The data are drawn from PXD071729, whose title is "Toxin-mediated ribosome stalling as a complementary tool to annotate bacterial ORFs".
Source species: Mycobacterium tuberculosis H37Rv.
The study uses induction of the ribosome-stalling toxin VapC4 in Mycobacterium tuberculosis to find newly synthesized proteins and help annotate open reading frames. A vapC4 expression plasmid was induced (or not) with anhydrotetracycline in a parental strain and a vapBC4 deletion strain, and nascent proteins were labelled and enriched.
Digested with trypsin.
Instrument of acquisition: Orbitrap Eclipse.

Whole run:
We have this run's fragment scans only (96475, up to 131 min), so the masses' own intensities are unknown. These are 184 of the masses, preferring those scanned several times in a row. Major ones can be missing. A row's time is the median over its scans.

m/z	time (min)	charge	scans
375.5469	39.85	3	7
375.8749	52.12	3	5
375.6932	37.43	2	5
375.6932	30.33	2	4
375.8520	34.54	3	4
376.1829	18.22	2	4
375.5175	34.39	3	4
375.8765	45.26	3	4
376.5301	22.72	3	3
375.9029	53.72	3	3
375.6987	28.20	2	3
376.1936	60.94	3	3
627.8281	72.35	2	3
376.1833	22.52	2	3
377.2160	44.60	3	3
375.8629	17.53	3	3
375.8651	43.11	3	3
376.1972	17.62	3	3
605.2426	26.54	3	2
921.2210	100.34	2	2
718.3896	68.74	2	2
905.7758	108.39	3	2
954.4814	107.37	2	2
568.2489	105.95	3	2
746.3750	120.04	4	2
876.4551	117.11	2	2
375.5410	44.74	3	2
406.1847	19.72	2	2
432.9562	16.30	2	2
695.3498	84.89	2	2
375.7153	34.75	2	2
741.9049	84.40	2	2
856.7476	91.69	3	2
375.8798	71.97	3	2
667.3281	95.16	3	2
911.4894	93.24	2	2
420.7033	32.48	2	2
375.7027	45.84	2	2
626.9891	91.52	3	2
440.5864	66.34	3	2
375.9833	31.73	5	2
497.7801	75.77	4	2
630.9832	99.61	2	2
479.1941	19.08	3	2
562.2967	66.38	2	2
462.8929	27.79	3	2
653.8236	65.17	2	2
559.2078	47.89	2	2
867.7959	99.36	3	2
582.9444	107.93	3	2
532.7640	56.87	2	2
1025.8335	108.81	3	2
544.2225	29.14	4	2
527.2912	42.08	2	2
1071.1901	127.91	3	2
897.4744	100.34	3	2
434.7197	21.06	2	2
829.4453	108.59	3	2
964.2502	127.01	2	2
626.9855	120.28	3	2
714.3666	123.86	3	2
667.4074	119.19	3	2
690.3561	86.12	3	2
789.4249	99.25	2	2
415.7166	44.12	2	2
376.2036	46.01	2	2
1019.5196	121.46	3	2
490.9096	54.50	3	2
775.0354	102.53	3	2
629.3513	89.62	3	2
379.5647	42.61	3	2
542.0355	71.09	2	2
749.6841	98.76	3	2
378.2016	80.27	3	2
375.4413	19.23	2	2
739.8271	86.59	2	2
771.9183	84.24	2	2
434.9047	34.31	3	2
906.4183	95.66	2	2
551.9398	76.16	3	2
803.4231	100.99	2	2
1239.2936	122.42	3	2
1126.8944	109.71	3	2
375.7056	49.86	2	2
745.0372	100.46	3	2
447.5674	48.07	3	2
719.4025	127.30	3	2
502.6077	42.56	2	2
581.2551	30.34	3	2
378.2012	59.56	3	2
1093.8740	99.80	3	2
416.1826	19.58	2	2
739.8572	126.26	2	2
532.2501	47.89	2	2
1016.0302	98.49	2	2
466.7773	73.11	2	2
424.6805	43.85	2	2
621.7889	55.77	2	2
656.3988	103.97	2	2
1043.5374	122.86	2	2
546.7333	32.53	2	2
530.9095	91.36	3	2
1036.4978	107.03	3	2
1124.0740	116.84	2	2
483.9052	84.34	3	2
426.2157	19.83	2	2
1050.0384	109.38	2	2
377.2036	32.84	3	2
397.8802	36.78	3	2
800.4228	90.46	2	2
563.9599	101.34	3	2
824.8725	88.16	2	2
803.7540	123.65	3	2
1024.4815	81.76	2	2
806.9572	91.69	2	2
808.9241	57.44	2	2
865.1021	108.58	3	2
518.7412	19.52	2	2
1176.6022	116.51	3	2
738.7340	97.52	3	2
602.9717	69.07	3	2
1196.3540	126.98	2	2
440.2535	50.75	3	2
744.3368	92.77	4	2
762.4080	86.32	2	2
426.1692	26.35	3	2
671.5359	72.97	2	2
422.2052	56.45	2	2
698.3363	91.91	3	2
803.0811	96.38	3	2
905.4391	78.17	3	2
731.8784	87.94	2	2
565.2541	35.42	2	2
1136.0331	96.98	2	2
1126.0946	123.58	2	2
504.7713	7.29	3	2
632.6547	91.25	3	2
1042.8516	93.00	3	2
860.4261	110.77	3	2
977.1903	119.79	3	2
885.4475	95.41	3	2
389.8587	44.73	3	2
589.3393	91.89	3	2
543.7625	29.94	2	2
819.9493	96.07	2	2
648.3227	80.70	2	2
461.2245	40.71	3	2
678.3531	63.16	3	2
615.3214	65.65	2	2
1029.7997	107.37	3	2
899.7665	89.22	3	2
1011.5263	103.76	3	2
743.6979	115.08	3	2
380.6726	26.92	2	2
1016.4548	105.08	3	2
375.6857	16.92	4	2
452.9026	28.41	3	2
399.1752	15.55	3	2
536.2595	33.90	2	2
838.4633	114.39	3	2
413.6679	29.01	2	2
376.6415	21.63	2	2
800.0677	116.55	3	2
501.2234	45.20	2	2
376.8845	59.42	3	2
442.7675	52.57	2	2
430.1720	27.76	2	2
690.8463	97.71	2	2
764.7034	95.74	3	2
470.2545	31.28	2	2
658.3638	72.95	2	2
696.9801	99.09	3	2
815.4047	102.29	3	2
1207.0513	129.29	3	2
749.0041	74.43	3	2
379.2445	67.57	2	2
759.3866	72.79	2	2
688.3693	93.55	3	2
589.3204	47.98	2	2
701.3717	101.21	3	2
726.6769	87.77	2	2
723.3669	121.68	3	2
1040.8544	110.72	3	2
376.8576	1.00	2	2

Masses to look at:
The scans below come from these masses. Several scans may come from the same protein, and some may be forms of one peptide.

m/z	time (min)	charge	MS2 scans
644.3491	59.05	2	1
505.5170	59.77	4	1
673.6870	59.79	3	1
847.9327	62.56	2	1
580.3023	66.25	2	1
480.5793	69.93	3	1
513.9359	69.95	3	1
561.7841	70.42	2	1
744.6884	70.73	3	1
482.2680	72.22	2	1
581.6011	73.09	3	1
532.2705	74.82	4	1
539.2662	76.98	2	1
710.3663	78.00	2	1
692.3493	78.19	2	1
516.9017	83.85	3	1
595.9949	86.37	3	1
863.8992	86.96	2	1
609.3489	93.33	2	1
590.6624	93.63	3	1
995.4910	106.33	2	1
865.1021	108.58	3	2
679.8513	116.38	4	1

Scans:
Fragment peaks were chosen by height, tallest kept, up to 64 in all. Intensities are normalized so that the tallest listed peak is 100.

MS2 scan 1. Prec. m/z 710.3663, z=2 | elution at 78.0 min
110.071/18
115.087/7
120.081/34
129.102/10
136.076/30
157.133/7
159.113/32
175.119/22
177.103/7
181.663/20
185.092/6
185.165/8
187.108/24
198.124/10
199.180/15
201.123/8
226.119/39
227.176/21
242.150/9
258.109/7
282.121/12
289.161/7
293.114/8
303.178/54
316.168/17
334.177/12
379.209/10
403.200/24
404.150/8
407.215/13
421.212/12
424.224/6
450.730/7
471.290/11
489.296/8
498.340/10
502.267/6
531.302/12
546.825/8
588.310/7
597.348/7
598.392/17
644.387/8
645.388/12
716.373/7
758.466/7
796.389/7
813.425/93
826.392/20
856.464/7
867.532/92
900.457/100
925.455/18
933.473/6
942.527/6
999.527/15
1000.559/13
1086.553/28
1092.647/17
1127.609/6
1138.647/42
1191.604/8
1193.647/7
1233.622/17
Assignments: y1 175.119, y2 303.178, y5 588.310, y7 716.373, y8 813.425, y8²⁺ 407.215, y9 900.457, y9²⁺ 450.730, y10 999.527, y11 1086.553, y12 1233.622, b2 187.108, b3 334.177, b4 421.212, y8-NH3 796.389, b3-H2O 316.168, b4-H2O 403.200, b5-H2O 502.267, a2 159.113, internal SP 185.092, internal PGA 226.119, internal GAL 242.150, immonium F 120.081
Peptide call: SVFSVSPGALGDQR (confidence 0.99)

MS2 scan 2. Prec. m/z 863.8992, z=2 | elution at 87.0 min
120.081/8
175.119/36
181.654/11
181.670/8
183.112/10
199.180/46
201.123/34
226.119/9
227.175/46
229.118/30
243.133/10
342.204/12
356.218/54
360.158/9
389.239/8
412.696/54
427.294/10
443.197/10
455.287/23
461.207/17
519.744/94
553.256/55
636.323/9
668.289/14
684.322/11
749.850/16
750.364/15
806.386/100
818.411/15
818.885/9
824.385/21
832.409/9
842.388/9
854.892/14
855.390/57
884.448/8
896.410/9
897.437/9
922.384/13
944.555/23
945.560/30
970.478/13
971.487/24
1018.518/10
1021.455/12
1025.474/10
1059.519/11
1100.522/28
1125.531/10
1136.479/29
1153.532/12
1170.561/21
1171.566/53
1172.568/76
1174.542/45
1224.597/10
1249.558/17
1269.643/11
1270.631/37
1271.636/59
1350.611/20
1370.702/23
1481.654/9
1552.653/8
Assignments: y1 175.119, y4 553.256, y5 668.289, y6 824.385, y8²⁺ 519.744, y11²⁺ 684.322, y12²⁺ 749.850, y13²⁺ 806.386, b2 229.118, b3 360.158, b4 461.207, b9 1059.519, b10 1174.542, b12 1481.654, y7-NH3 922.384, y8-NH3 1021.455, y9-NH3 1136.479, y10-NH3 1249.558, y11-NH3 1350.611, b4-H2O 443.197, a2 201.123, prec-H2O²⁺ 854.892, prec-NH3²⁺ 855.390, immonium F 120.081
Peptide call: DLMTLDVDRDC(cam)FAR (confidence 0.99)
Likely also present: LLEVVAESDEHLLEK [z=2] - b2 227.175, b3 356.218, y3 389.239, b4 455.287, y10 1170.561

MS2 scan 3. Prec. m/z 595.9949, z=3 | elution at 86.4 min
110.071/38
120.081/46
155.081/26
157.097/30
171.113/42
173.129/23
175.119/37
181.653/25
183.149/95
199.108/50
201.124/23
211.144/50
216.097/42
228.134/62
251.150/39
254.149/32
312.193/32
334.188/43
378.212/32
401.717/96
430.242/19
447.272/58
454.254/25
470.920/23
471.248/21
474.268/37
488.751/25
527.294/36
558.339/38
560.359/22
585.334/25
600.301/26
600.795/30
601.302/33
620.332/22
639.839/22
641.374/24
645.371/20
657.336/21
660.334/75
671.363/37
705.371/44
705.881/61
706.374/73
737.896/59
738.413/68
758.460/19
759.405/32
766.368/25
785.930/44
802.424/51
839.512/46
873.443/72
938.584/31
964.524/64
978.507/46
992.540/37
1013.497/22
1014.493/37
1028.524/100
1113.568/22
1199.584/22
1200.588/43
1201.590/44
Assignments: y1 175.119, y5 558.339, y6 705.371, y7 802.424, y7²⁺ 401.717, y9 1028.524, y11²⁺ 639.839, y13²⁺ 737.896, b2 199.108, b3 312.193, b6 645.371, b7 758.460, y6-CH4SO 641.374, y9-CH4SO 964.524, y14-NH3²⁺ 785.930, a2 171.113, internal PVH 334.188, internal LPVH 447.272, immonium H 110.071
Peptide call: TPLPVHLPEPM(ox)AAQLR (confidence 0.99)

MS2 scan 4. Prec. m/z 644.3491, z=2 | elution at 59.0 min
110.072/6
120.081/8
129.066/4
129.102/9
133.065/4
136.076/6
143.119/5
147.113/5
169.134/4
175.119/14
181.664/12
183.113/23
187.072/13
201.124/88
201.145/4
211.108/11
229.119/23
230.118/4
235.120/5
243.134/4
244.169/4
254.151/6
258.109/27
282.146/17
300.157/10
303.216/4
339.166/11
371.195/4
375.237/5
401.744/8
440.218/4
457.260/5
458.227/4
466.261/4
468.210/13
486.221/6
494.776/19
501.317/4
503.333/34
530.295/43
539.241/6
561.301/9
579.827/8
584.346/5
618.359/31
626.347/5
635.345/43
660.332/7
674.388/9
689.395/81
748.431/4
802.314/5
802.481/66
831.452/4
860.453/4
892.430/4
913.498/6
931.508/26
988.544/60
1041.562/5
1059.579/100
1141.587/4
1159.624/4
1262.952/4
Assignments: y1 147.113, y2 303.216, y4 503.333, y5 618.359, y6 689.395, y7 802.481, y7²⁺ 401.744, y8²⁺ 466.261, y9 988.544, y9²⁺ 494.776, y10 1059.579, y10²⁺ 530.295, y11²⁺ 579.827, b2 229.119, b3 300.157, b5 486.221, b11 1141.587, y1-H2O 129.102, y8-H2O²⁺ 457.260, y10-H2O 1041.562, b2-H2O 211.108, b3-H2O 282.146, b4-H2O 339.166, b5-H2O 468.210, a2 201.124, a5 458.227, prec-H2O²⁺ 635.345, internal AG 129.066, internal GE 187.072, internal EL 243.134, internal AGE 258.109, internal AGEL 371.195
Peptide call: EVAGELADSLRK (confidence 0.99)

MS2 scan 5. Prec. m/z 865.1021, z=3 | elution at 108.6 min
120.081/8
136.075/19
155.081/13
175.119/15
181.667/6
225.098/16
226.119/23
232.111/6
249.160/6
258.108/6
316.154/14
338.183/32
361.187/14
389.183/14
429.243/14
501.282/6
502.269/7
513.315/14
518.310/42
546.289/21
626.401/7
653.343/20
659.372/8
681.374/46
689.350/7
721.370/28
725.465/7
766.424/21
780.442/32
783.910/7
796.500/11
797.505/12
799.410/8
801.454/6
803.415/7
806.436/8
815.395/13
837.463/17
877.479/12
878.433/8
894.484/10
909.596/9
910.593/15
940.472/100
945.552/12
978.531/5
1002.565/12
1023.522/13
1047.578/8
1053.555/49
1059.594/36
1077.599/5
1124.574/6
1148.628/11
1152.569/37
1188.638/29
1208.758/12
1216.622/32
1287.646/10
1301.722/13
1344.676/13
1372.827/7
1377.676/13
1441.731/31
Assignments: y1 175.119, y4 518.310, y5 681.374, y6 780.442, y7 940.472, y8 1053.555, y9 1216.622, y10 1287.646, y11 1344.676, y12 1441.731, y12²⁺ 721.370, b2 225.098, b3 338.183, b6 653.343, b7 766.424, b8 837.463, b9 894.484, b10 1023.522, b11 1152.569, b14 1377.676, b14²⁺ 689.350, y4-NH3 501.282, a11 1124.574, internal PG 155.081, internal PGA 226.119, internal AGE 258.108, internal PGAY 389.183, internal PGAYI 502.269, immonium F 120.081, immonium Y 136.075
Peptide call: SHIPAFLAGEEPGAYIC(cam)VYPFVR (confidence 0.99)
Likely also present: EAVDFELPAPGSYATGIAFLPQSSK [z=3] - y5 546.289, y6 659.372, y7 806.436, y8 877.479, y10 1047.578, y11 1148.628

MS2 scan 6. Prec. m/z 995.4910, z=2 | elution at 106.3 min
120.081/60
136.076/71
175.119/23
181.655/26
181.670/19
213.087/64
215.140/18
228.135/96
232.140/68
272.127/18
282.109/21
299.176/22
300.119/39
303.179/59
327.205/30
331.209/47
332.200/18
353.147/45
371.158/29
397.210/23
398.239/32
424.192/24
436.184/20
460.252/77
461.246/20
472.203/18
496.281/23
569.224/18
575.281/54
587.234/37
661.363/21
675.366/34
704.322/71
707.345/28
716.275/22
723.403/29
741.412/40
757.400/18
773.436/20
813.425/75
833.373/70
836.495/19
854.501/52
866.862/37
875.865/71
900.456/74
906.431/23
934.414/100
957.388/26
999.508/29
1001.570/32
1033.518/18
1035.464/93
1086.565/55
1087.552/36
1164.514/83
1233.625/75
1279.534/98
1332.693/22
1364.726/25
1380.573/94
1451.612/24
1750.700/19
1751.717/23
Against scan 1, the neutral mass is about 570.25 Da heavier. The peaks in common include that scan's y1, y2, y8, y9, y11 and y12.
Assignments: y1 175.119, y2 303.179, y8 813.425, y9 900.456, y11 1086.565, y12 1233.625, y13 1332.693, b3 424.192, immonium F 120.081, immonium Y 136.076
Peptide call: YLM(ox)FSVFSVSPGALGDQR (confidence 0.99)
Likely also present: VQVALTELFAYPDSATDETTEEDEVGR [z=3] - b2 228.135, y2 232.140, b3 327.205, y3 331.209, b4 398.239, y4 460.252, y5 575.281, y6 704.322, b7 741.412, b8 854.501, y8 934.414, b9 1001.570, y9 1035.464, y11 1279.534, y12 1380.573, y13 1451.612

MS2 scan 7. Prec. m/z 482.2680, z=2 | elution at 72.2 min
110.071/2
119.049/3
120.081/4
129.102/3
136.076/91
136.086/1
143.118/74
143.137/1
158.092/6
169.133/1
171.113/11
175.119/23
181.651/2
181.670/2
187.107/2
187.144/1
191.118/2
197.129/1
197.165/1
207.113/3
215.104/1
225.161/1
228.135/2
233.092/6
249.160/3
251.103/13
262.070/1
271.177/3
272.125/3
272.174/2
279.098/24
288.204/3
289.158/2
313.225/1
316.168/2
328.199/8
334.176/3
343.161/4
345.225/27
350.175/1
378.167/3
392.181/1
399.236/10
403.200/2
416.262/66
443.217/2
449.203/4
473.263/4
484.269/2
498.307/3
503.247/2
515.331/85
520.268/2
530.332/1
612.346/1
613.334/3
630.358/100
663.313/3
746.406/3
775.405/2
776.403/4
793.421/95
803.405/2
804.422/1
Assignments: y1 175.119, y2 288.204, y3 345.225, y4 416.262, y5 515.331, y6 630.358, y7 793.421, b2 171.113, b3 334.176, b4 449.203, y1-NH3 158.092, y2-NH3 271.177, y3-NH3 328.199, y4-NH3 399.236, y5-NH3 498.307, y6-H2O 612.346, y6-NH3 613.334, y7-H2O 775.405, b3-H2O 316.168, a2 143.118, prec-H2O²⁺ 473.263, internal DV-CO 187.107, internal DV 215.104, internal VAG 228.135, internal YD-CO 251.103, internal YD 279.098, internal DVAG 343.161, internal YDV 378.167, internal LYD 392.181, immonium Y 136.076
Peptide call: GLYDVAGLR (confidence 0.99)

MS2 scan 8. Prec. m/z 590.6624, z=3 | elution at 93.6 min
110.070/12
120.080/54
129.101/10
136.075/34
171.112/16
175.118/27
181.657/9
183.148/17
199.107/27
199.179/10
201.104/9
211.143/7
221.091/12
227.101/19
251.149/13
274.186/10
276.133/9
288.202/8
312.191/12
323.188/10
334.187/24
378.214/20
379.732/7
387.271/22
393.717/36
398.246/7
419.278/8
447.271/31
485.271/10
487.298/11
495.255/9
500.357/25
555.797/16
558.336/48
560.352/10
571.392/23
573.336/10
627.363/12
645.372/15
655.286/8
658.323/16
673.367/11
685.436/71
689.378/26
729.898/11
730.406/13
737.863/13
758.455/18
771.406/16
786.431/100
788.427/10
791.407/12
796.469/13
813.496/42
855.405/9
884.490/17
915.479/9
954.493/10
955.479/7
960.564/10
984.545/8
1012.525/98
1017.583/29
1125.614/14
Relative to scan 3, the neutral mass is about 16.00 Da lighter. Recurring here: that scan's b2, b3, b6, b7, y1 and y5. Shifted by that mass, divided by the ion's charge: scan 3's y6 to 689.378, y7 to 786.431, y7²⁺ to 393.717, y9 to 1012.525, y13²⁺ to 729.898.
Assignments: y1 175.118, y2 288.202, y4 487.298, y5 558.336, y6 689.378, y7 786.431, y7²⁺ 393.717, y8 915.479, y9 1012.525, y10 1125.614, y13²⁺ 729.898, b2 199.107, b3 312.191, b6 645.372, b6²⁺ 323.188, b7 758.455, b7²⁺ 379.732, b9 984.545, b6-H2O 627.363, a2 171.112, internal PL-CO 183.148, internal PL 211.143, internal PE 227.101, internal HL 251.149, internal PVH 334.187, internal LPVH 447.271, internal PVHLPE 673.367, immonium H 110.070
Peptide call: TPLPVHLPEPMAAQLR (confidence 0.99)

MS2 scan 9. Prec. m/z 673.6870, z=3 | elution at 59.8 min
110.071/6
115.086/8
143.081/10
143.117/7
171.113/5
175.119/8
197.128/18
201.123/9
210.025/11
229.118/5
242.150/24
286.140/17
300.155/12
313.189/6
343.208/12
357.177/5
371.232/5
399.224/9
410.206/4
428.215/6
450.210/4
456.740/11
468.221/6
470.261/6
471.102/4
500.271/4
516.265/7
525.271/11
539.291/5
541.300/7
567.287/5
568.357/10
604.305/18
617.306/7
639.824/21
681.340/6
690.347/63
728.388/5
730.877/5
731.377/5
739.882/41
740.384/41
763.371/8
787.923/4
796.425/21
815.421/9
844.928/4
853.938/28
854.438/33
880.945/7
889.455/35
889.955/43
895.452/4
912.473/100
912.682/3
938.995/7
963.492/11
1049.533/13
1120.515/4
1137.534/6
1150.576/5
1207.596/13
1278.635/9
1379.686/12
Assignments: y1 175.119, y3 343.208, y5 568.357, y6 728.388, y7 815.421, y8 912.473, y8²⁺ 456.740, y9 1049.533, y9²⁺ 525.271, y10 1150.576, y11 1207.596, y11²⁺ 604.305, y12 1278.635, y12²⁺ 639.824, y13 1379.686, y13²⁺ 690.347, y14²⁺ 739.882, y15²⁺ 796.425, y16²⁺ 853.938, y17²⁺ 889.455, y18²⁺ 938.995, b2 143.081, b3 242.150, b4 313.189, b5 428.215, b6 541.300, y8-NH3 895.452, y9-H2O²⁺ 516.265, y10-NH3²⁺ 567.287, y13-H2O²⁺ 681.340, y14-H2O²⁺ 730.877, y16-H2O²⁺ 844.928, y17-NH3²⁺ 880.945, b5-H2O 410.206, a2 115.086, internal AV-CO 143.117, internal AV 171.113, internal VT 201.123, internal DL 229.118, internal VAD 286.140, internal ADL 300.155, internal AVAD 357.177, internal VADL 399.224, immonium H 110.071, y14-H2O²⁺ M+1 731.377, y14²⁺ M+1 740.384, y16²⁺ M+1 854.438, y17²⁺ M+1 889.955
Peptide call: AAVADLVTAGTHPSC(cam)PKPAR (confidence 0.99)

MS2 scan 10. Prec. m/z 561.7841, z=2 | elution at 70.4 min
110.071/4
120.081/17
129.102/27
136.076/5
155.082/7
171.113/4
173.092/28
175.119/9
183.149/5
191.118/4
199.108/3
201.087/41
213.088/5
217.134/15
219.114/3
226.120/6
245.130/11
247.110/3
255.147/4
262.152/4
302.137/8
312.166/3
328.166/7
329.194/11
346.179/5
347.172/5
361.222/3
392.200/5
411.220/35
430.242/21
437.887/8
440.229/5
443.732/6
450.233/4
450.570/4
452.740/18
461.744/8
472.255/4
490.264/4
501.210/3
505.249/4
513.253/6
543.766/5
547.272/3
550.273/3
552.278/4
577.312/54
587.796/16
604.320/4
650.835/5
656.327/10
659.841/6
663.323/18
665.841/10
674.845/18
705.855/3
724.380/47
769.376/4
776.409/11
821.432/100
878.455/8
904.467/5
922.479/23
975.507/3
Assignments: y1 175.119, y3 329.194, y4 430.242, y5 577.312, y6 724.380, y7 821.432, y7²⁺ 411.220, y8 922.479, y8²⁺ 461.744, b2 201.087, b3 302.137, y2-NH3 255.147, y3-NH3 312.166, y8-H2O 904.467, y8-H2O²⁺ 452.740, a2 173.092, internal GP 155.082, internal TP-CO 171.113, internal TP 199.108, internal PF-CO 217.134, internal PF 245.130, internal TPF-H2O 328.166, internal TPF 346.179, internal PFF 392.200, immonium F 120.081
Peptide call: AETPFFTGPR (confidence 0.99)

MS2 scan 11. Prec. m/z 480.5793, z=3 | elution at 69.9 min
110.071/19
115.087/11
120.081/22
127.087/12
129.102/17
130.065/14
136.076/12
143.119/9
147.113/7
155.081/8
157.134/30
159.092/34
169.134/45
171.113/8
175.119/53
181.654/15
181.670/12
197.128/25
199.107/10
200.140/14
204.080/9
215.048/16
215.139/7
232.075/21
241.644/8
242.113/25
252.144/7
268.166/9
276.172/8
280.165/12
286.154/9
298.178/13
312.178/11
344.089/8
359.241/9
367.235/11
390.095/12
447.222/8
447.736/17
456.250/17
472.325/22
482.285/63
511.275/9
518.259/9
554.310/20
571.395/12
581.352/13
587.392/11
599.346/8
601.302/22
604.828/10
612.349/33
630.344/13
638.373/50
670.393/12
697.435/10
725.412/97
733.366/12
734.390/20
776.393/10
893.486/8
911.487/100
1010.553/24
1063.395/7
Assignments: y1 175.119, y2 312.178, y4 482.285, y4²⁺ 241.644, y5 581.352, y6 638.373, y7 725.412, y8 911.487, y8²⁺ 456.250, y9 1010.553, y10²⁺ 554.310, y11²⁺ 604.828, b2 232.075, y8-NH3²⁺ 447.736, a2 204.080, internal GL-CO 143.119, internal PV-CO 169.134, internal GL 171.113, internal PV 197.128, internal TP 199.107, internal TPV-H2O 280.165, internal VW 286.154, internal TPV 298.178, immonium H 110.071, immonium W 159.092
Peptide call: AC(cam)TPVWSGVGLHR (confidence 0.99)

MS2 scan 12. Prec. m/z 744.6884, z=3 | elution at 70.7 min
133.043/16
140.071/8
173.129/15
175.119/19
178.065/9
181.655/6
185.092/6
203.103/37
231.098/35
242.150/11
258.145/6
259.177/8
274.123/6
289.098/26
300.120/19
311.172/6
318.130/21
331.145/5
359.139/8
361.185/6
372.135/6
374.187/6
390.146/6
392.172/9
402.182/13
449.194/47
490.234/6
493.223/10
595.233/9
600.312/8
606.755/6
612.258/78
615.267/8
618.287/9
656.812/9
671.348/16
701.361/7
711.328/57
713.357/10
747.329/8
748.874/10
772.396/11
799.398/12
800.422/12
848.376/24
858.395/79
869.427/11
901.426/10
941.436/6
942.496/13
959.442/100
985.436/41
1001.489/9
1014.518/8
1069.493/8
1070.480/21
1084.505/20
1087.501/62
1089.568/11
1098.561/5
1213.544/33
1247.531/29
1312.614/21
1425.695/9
Assignments: y1 175.119, y3 361.185, y5 618.287, y6 747.329, y7 848.376, y8 985.436, y8²⁺ 493.223, y9 1084.505, y10 1213.544, y11 1312.614, y11²⁺ 656.812, y12 1425.695, y12²⁺ 713.357, y13²⁺ 748.874, y14²⁺ 799.398, y16²⁺ 901.426, y18²⁺ 1001.489, b2 231.098, b3 318.130, y16-CH4SO²⁺ 869.427, b3-H2O 300.120, a2 203.103, internal SLG 258.145
Peptide call: TESLGM(ox)TALVEVHTEQEADR (confidence 0.99)

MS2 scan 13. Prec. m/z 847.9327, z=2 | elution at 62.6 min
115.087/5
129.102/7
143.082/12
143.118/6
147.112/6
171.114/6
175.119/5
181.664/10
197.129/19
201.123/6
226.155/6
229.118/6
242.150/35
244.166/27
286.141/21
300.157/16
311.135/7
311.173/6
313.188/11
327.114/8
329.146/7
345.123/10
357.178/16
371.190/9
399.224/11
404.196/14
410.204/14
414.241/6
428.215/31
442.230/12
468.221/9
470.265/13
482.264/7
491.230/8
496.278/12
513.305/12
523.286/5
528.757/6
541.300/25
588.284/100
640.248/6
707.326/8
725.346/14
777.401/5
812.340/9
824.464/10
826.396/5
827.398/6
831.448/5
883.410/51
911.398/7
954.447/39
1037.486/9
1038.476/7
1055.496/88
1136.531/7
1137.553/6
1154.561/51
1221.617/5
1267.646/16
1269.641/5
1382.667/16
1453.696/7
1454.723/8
Against scan 9, the neutral mass is about 324.19 Da lighter. Shared peaks include scan 9's b2, b3, b4, b5 and b6. Shifted by that mass: that scan's y5 to 244.166 (y2 here), y6 to 404.196 (y3 here), y7 to 491.230 (y4 here), y8 to 588.284 (y5 here), y9 to 725.346 (y6 here).
Assignments: y1 147.112, y2 244.166, y3 404.196, y4 491.230, y5 588.284, y6 725.346, y7 826.396, y8 883.410, y9 954.447, y10 1055.496, y11 1154.561, y12 1267.646, y13 1382.667, y14 1453.696, b2 143.082, b3 242.150, b4 313.188, b5 428.215, b6 541.300, y1-H2O 129.102, y2-H2O 226.155, y6-H2O 707.326, y10-H2O 1037.486, y10-NH3 1038.476, y11-NH3 1137.553, b5-H2O 410.204, b6-H2O 523.286, a2 115.087, a6 513.305, internal AV-CO 143.118, internal AV 171.114, internal VT 201.123, internal DL 229.118, internal VAD 286.141, internal ADL 300.157, internal PSC(cam)-H2O 327.114, internal PSC(cam) 345.123, internal AVAD 357.178, internal VADL 399.224
Peptide call: AAVADLVTAGTHPSC(cam)PK (confidence 0.99)

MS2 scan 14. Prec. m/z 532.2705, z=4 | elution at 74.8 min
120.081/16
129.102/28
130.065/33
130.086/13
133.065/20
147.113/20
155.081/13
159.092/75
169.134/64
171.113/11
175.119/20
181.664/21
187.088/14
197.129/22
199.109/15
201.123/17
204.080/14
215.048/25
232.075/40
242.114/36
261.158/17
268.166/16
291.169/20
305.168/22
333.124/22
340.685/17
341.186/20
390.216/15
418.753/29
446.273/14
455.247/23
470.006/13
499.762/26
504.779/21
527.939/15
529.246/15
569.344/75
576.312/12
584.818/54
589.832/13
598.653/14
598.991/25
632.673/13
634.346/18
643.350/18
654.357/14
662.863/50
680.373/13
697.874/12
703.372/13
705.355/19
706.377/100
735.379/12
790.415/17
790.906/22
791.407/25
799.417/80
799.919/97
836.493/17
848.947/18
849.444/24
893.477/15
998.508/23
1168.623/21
Compared with scan 11, this peptide measures about 686.34 Da heavier. Recurring here: scan 11's b2. Shifted by that mass, divided by the ion's charge: that scan's y2 to 998.508 (y8 here), y4 to 1168.623 (y10 here), y4²⁺ to 584.818 (y10²⁺ here), y8²⁺ to 799.417 (y14²⁺ here).
Assignments: y1 147.113, y2 261.158, y6 705.355, y8 998.508, y8²⁺ 499.762, y10 1168.623, y10²⁺ 584.818, y10³⁺ 390.216, y11²⁺ 634.346, y12²⁺ 662.863, y13²⁺ 706.377, y14²⁺ 799.417, y15²⁺ 848.947, y16³⁺ 598.653, b2 232.075, b3 333.124, b5 529.246, y1-H2O 129.102, y1-NH3 130.086, y12-NH3²⁺ 654.357, y13-NH3²⁺ 697.874, y14-H2O²⁺ 790.415, y14-NH3²⁺ 790.906, a2 204.080, internal PV-CO 169.134, internal GL 171.113, internal PV 197.129, internal TP 199.109, immonium F 120.081, immonium W 159.092, y16³⁺ M+1 598.991, y14-NH3²⁺ M+1 791.407, y14²⁺ M+1 799.919, y15²⁺ M+1 849.444
Peptide call: AC(cam)TPVWSGVGLHRPAEFNK (confidence 0.99)

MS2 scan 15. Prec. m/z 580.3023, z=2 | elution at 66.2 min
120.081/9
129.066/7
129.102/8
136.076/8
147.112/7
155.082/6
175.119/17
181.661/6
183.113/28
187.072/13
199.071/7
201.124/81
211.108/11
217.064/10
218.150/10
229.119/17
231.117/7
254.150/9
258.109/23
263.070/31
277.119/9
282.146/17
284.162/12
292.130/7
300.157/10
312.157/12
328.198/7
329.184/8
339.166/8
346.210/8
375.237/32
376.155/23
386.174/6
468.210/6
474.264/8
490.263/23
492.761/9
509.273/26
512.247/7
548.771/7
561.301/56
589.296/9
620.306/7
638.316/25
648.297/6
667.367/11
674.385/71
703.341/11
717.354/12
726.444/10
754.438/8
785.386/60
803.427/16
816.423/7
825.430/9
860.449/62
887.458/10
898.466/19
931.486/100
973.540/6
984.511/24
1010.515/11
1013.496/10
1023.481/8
Relative to scan 4, the neutral mass is about 128.09 Da lighter. The peaks in common include scan 4's b2 and b3. Moved by the same mass: scan 4's y2 to 175.119 (y1 here), y4 to 375.237 (y3 here), y5 to 490.263 (y4 here), y6 to 561.301 (y5 here), y7 to 674.385 (y6 here).
Assignments: y1 175.119, y3 375.237, y4 490.263, y5 561.301, y6 674.385, y7 803.427, y8 860.449, y9 931.486, b2 229.119, b3 300.157, y6-NH3²⁺ 329.184, b2-H2O 211.108, b3-H2O 282.146, b4-H2O 339.166, b5-H2O 468.210, a2 201.124, internal AG 129.066, internal GE 187.072, internal AGE 258.109
Peptide call: EVAGELADSLR (confidence 0.99)
Likely also present: M(ox)DLFEYQAK [z=2] - y1 147.112, y2 218.150, b2 263.070, y3 346.210, b3 376.155, y4 509.273, y5 638.316, y6 785.386, y7 898.466, y8 1013.496

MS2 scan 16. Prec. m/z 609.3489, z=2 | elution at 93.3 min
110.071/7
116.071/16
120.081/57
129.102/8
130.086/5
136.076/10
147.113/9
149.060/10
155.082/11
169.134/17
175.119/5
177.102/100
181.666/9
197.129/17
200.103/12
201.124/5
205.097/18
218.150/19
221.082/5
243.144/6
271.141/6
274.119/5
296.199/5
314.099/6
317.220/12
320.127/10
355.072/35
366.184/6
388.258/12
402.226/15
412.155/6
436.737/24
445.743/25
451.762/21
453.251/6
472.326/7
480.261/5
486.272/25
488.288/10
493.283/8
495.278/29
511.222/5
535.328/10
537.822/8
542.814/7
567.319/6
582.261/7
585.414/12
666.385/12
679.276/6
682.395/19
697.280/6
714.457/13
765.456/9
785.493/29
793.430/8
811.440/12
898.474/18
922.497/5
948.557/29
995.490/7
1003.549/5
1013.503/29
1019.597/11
Assignments: y1 116.071, y4 453.251, y8 922.497, b2 197.129, b3 296.199, b6 666.385, b7 765.456, b8²⁺ 451.762, b9²⁺ 495.278, b9-H2O²⁺ 486.272, b10-H2O²⁺ 542.814, a2 169.134, internal PVEQL 567.319, immonium H 110.071
Peptide call: VPVEQLVHSLP (confidence 0.99)
Likely also present: GFDSEFFAVAK [z=2] - y1 147.113, b2 205.097, y2 218.150, y3 317.220, b3 320.127, y4 388.258, y5 535.328, y6 682.395, y7 811.440, y8 898.474, y9 1013.503

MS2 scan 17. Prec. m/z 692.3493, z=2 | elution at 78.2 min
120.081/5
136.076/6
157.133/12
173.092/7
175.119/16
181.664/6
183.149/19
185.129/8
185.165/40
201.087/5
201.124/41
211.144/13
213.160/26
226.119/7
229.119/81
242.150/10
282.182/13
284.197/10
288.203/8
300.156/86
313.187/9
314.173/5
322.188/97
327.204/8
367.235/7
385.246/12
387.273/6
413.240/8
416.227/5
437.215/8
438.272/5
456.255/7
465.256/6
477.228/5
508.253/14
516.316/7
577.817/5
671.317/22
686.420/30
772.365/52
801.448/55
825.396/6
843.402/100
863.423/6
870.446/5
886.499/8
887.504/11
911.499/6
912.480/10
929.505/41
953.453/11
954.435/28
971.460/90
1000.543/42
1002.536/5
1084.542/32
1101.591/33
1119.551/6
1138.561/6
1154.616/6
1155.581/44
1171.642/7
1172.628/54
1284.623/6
Assignments: y1 175.119, y2 322.188, y3 437.215, y4 508.253, y5 671.317, y6 772.365, y7 843.402, y8 971.460, y9 1084.542, y10 1155.581, y11 1284.623, b2 229.119, b3 300.156, b4 413.240, y7-H2O 825.396, y8-H2O 953.453, y8-NH3 954.435, y8-H2O²⁺ 477.228, y10-NH3 1138.561, a2 201.124, a4 385.246, internal AL-CO 157.133, internal AT 173.092, internal AL 185.129, internal EA 201.087, internal LQ 242.150, internal ALQ 313.187, internal EAL 314.173, immonium F 120.081, immonium Y 136.076
Peptide call: VEALQATYADFR (confidence 0.99)

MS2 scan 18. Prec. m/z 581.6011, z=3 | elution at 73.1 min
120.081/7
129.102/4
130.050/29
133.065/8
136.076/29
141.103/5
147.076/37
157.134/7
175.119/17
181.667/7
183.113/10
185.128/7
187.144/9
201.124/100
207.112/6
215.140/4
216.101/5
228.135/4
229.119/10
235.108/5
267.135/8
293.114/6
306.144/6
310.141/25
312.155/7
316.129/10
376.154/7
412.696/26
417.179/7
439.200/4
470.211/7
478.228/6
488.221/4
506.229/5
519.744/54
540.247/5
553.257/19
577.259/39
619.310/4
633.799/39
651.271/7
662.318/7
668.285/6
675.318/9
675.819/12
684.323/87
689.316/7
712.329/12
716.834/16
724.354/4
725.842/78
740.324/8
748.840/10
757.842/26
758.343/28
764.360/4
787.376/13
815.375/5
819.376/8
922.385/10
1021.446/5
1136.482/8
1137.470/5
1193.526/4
Relative to scan 2, this peptide measures about 16.00 Da heavier. The peaks in common include that scan's b2, y1, y4, y5, y8²⁺ and y11²⁺. Moved by the same mass, divided by the ion's charge: that scan's b3 to 376.154, y12²⁺ to 757.842.
Assignments: y1 175.119, y4 553.257, y5 668.285, y6²⁺ 412.696, y7²⁺ 470.211, y8²⁺ 519.744, y9²⁺ 577.259, y10²⁺ 633.799, y11²⁺ 684.323, y12²⁺ 757.842, b2 229.119, b3 376.154, y7-NH3 922.385, y8-NH3 1021.446, y9-NH3 1136.482, y11-H2O²⁺ 675.318, y12-CH4SO²⁺ 725.842, y12-H2O²⁺ 748.840, b3-CH4SO 312.155, b12-H2O²⁺ 740.324, a2 201.124, internal TL-CO 187.144, internal TL 215.140, immonium F 120.081, y11-H2O²⁺ M+1 675.819, y12²⁺ M+1 758.343
Peptide call: DLM(ox)TLDVDRDC(cam)FAR (confidence 0.99)

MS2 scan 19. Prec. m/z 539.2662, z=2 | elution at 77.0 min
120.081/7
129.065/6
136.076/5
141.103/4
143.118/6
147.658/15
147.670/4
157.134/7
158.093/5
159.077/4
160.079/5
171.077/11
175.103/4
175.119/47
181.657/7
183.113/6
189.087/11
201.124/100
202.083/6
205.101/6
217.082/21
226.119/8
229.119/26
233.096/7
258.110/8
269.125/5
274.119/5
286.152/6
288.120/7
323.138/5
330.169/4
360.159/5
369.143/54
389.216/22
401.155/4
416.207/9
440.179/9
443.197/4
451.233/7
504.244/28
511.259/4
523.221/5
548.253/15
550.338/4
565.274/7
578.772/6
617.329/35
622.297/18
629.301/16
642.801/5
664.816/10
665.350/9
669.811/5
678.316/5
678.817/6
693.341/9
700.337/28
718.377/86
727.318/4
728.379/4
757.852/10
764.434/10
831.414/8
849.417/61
Against scan 2, the neutral mass is about 649.27 Da lighter. The peaks in common include that scan's b2, b3 and y1.
Assignments: y1 175.119, y3 389.216, y4 504.244, y5 617.329, y6 718.377, y7 849.417, b2 229.119, b3 360.159, y1-NH3 158.093, y7-H2O 831.414, y7-H2O²⁺ 416.207, b4-H2O 443.197, a2 201.124, internal MT-CO 205.101, internal MT 233.096, internal TLD 330.169
Peptide call: DLMTLDVDR (confidence 0.99)

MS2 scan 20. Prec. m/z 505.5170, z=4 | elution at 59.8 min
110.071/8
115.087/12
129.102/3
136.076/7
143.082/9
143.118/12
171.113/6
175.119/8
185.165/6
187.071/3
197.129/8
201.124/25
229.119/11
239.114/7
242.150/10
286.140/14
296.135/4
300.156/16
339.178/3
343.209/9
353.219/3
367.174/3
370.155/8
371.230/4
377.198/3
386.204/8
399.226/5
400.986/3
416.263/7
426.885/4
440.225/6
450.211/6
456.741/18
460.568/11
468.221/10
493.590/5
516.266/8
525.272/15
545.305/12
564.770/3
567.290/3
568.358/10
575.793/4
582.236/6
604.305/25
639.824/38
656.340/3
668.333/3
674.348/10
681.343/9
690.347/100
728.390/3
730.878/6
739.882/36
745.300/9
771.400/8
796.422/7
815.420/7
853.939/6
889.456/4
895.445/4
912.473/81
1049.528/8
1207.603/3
The same neutral mass as scan 9, at another charge and at about the same time. Recurring here: scan 9's y11, y11²⁺, y12²⁺, y13²⁺, y14²⁺, y15²⁺, y16²⁺ and y17²⁺.
Assignments: y1 175.119, y3 343.209, y5 568.358, y6 728.390, y7 815.420, y8 912.473, y8²⁺ 456.741, y9 1049.528, y9²⁺ 525.272, y10²⁺ 575.793, y11 1207.603, y11²⁺ 604.305, y12²⁺ 639.824, y12³⁺ 426.885, y13²⁺ 690.347, y13³⁺ 460.568, y14²⁺ 739.882, y14³⁺ 493.590, y15²⁺ 796.422, y16²⁺ 853.939, y17²⁺ 889.456, b2 143.082, b3 242.150, y8-NH3 895.445, y9-H2O²⁺ 516.266, y13-H2O²⁺ 681.343, y14-H2O²⁺ 730.878, a2 115.087, internal AV-CO 143.118, internal AV 171.113, internal AD 187.071, internal VT 201.124, internal DL 229.119, internal VAD 286.140, internal GTH 296.135, internal ADL 300.156, internal AGTH 367.174, internal VADL 399.226, immonium H 110.071
Peptide call: AAVADLVTAGTHPSC(cam)PKPAR (confidence 0.99)
Likely also present: THMPDYPEEGALR [z=3] - b2 239.114, b3 370.155, y4 416.263, y5 545.305, b5 582.236, y6 674.348, b6 745.300, y7 771.400

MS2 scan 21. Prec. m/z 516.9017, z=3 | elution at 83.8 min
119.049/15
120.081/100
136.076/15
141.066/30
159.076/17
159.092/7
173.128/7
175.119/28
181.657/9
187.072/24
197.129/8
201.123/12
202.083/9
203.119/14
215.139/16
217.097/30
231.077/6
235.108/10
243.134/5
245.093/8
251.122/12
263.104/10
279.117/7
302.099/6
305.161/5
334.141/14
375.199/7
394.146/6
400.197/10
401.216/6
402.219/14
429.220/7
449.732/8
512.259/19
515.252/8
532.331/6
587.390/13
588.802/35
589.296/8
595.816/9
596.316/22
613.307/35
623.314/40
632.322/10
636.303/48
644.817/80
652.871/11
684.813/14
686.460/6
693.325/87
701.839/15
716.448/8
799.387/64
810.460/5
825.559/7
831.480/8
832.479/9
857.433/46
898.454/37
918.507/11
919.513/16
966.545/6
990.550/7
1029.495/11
Assignments: y1 175.119, y3 375.199, y4 512.259, y5 613.307, y6 799.387, y6²⁺ 400.197, y7 898.454, y7²⁺ 449.732, y8 1029.495, y8²⁺ 515.252, b2 187.072, a2 159.076, internal DAD 302.099, internal ADF 334.141, internal DFM 394.146, immonium F 120.081, immonium W 159.092
Peptide call: ADADFMVWTHAER (confidence 0.99)

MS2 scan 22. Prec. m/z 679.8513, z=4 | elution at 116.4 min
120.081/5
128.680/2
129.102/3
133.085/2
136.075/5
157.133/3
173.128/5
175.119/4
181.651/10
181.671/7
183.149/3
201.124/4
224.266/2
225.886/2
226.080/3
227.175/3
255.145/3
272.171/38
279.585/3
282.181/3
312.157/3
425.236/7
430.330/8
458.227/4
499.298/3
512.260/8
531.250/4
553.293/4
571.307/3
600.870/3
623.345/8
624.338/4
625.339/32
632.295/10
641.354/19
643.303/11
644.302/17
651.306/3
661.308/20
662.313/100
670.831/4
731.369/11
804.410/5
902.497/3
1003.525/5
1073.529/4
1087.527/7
Assignments: y1 175.119, y2 272.171, y5 531.250, y6 632.295, y7 731.369, y11 1087.527, y23²⁺ 1073.529, b5 458.227, b6 571.307, y2-NH3 255.145, y13-H2O²⁺ 641.354, b6-H2O 553.293, b7-H2O 624.338, immonium Y 136.075
Peptide call: GTADLLAYAGAGADAVLVGEGLVTSGDPR (confidence 0.90)

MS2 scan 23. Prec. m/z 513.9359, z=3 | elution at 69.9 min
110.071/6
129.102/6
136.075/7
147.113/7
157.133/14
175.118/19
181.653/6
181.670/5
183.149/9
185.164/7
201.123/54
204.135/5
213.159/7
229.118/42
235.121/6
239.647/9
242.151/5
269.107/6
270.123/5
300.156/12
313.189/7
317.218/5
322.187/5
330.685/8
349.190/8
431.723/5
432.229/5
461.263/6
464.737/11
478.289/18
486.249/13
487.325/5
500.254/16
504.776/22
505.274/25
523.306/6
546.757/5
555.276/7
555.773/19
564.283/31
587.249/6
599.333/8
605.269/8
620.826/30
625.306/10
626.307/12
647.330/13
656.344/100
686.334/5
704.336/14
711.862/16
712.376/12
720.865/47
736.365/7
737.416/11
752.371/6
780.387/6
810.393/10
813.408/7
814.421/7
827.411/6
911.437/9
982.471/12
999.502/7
Compared with scan 17, the neutral mass is about 156.10 Da heavier. The peaks in common include scan 17's b2, b3 and y1. Moved by the same mass: that scan's y2 to 478.289 (y3 here), y5 to 827.411 (y6 here), y7 to 999.502 (y8 here).
Assignments: y1 175.118, y3 478.289, y3²⁺ 239.647, y6 827.411, y7²⁺ 464.737, y8 999.502, y8²⁺ 500.254, y9²⁺ 564.283, y10²⁺ 620.826, y11²⁺ 656.344, y12²⁺ 720.865, b2 229.118, b3 300.156, y3-NH3 461.263, y5-NH3 647.330, y6-NH3 810.393, y7-NH3 911.437, y8-NH3 982.471, y9-H2O²⁺ 555.276, y9-NH3²⁺ 555.773, y12-H2O²⁺ 711.862, a2 201.123, internal LQ 242.151, internal ALQ 313.189, immonium Y 136.075
Peptide call: VEALQATYADFRR (confidence 0.99)

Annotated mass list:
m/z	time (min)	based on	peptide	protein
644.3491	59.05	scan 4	EVAGELADSLRK	Conserved alanine and glycine and valine rich protein (I6XF31)
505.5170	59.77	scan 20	AAVADLVTAGTHPSC(cam)PKPAR	trpC
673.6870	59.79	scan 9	AAVADLVTAGTHPSC(cam)PKPAR	trpC
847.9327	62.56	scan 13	AAVADLVTAGTHPSC(cam)PK	trpC
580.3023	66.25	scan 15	EVAGELADSLR	Conserved alanine and glycine and valine rich protein (I6XF31)
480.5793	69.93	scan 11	AC(cam)TPVWSGVGLHR	chdC
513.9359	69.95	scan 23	VEALQATYADFRR	chdC
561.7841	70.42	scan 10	AETPFFTGPR	chdC
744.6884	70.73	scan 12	TESLGM(ox)TALVEVHTEQEADR	trpC
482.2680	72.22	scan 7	GLYDVAGLR	chdC
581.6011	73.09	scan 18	DLM(ox)TLDVDRDC(cam)FAR	trpC
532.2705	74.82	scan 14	AC(cam)TPVWSGVGLHRPAEFNK	chdC
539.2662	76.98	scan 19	DLMTLDVDR	trpC
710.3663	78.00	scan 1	SVFSVSPGALGDQR	chdC
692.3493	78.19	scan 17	VEALQATYADFR	chdC
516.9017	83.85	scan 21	ADADFMVWTHAER	chdC
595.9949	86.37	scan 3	TPLPVHLPEPM(ox)AAQLR	Conserved alanine and glycine and valine rich protein (I6XF31)
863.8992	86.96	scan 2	DLMTLDVDRDC(cam)FAR	trpC
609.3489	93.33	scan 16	VPVEQLVHSLP	chdC
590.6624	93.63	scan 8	TPLPVHLPEPMAAQLR	Conserved alanine and glycine and valine rich protein (I6XF31)
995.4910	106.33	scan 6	YLM(ox)FSVFSVSPGALGDQR	chdC
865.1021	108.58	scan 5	SHIPAFLAGEEPGAYIC(cam)VYPFVR	chdC
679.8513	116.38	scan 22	GTADLLAYAGAGADAVLVGEGLVTSGDPR	trpC

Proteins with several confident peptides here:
- Scans 1, 5, 6, 7, 10, 11, 14, 16, 17, 21 and 23: 11 peptides of Coproheme decarboxylase (chdC, P9WL45). These scans cover residues 15-32, 55-89, 96-137 and 211-231 of its 231 residues.
- Scans 2, 9, 12, 13, 18, 19, 20 and 22: 6 peptides of Indole-3-glycerol phosphate synthase (trpC, P9WFX7). These scans cover residues 158-177, 192-205 and 224-272 of its 272 residues.
- Scans 3, 4, 8 and 15: 3 peptides of Conserved alanine and glycine and valine rich protein (Rv2696c, I6XF31). These scans cover residues 123-134 and 208-223 of its 259 residues.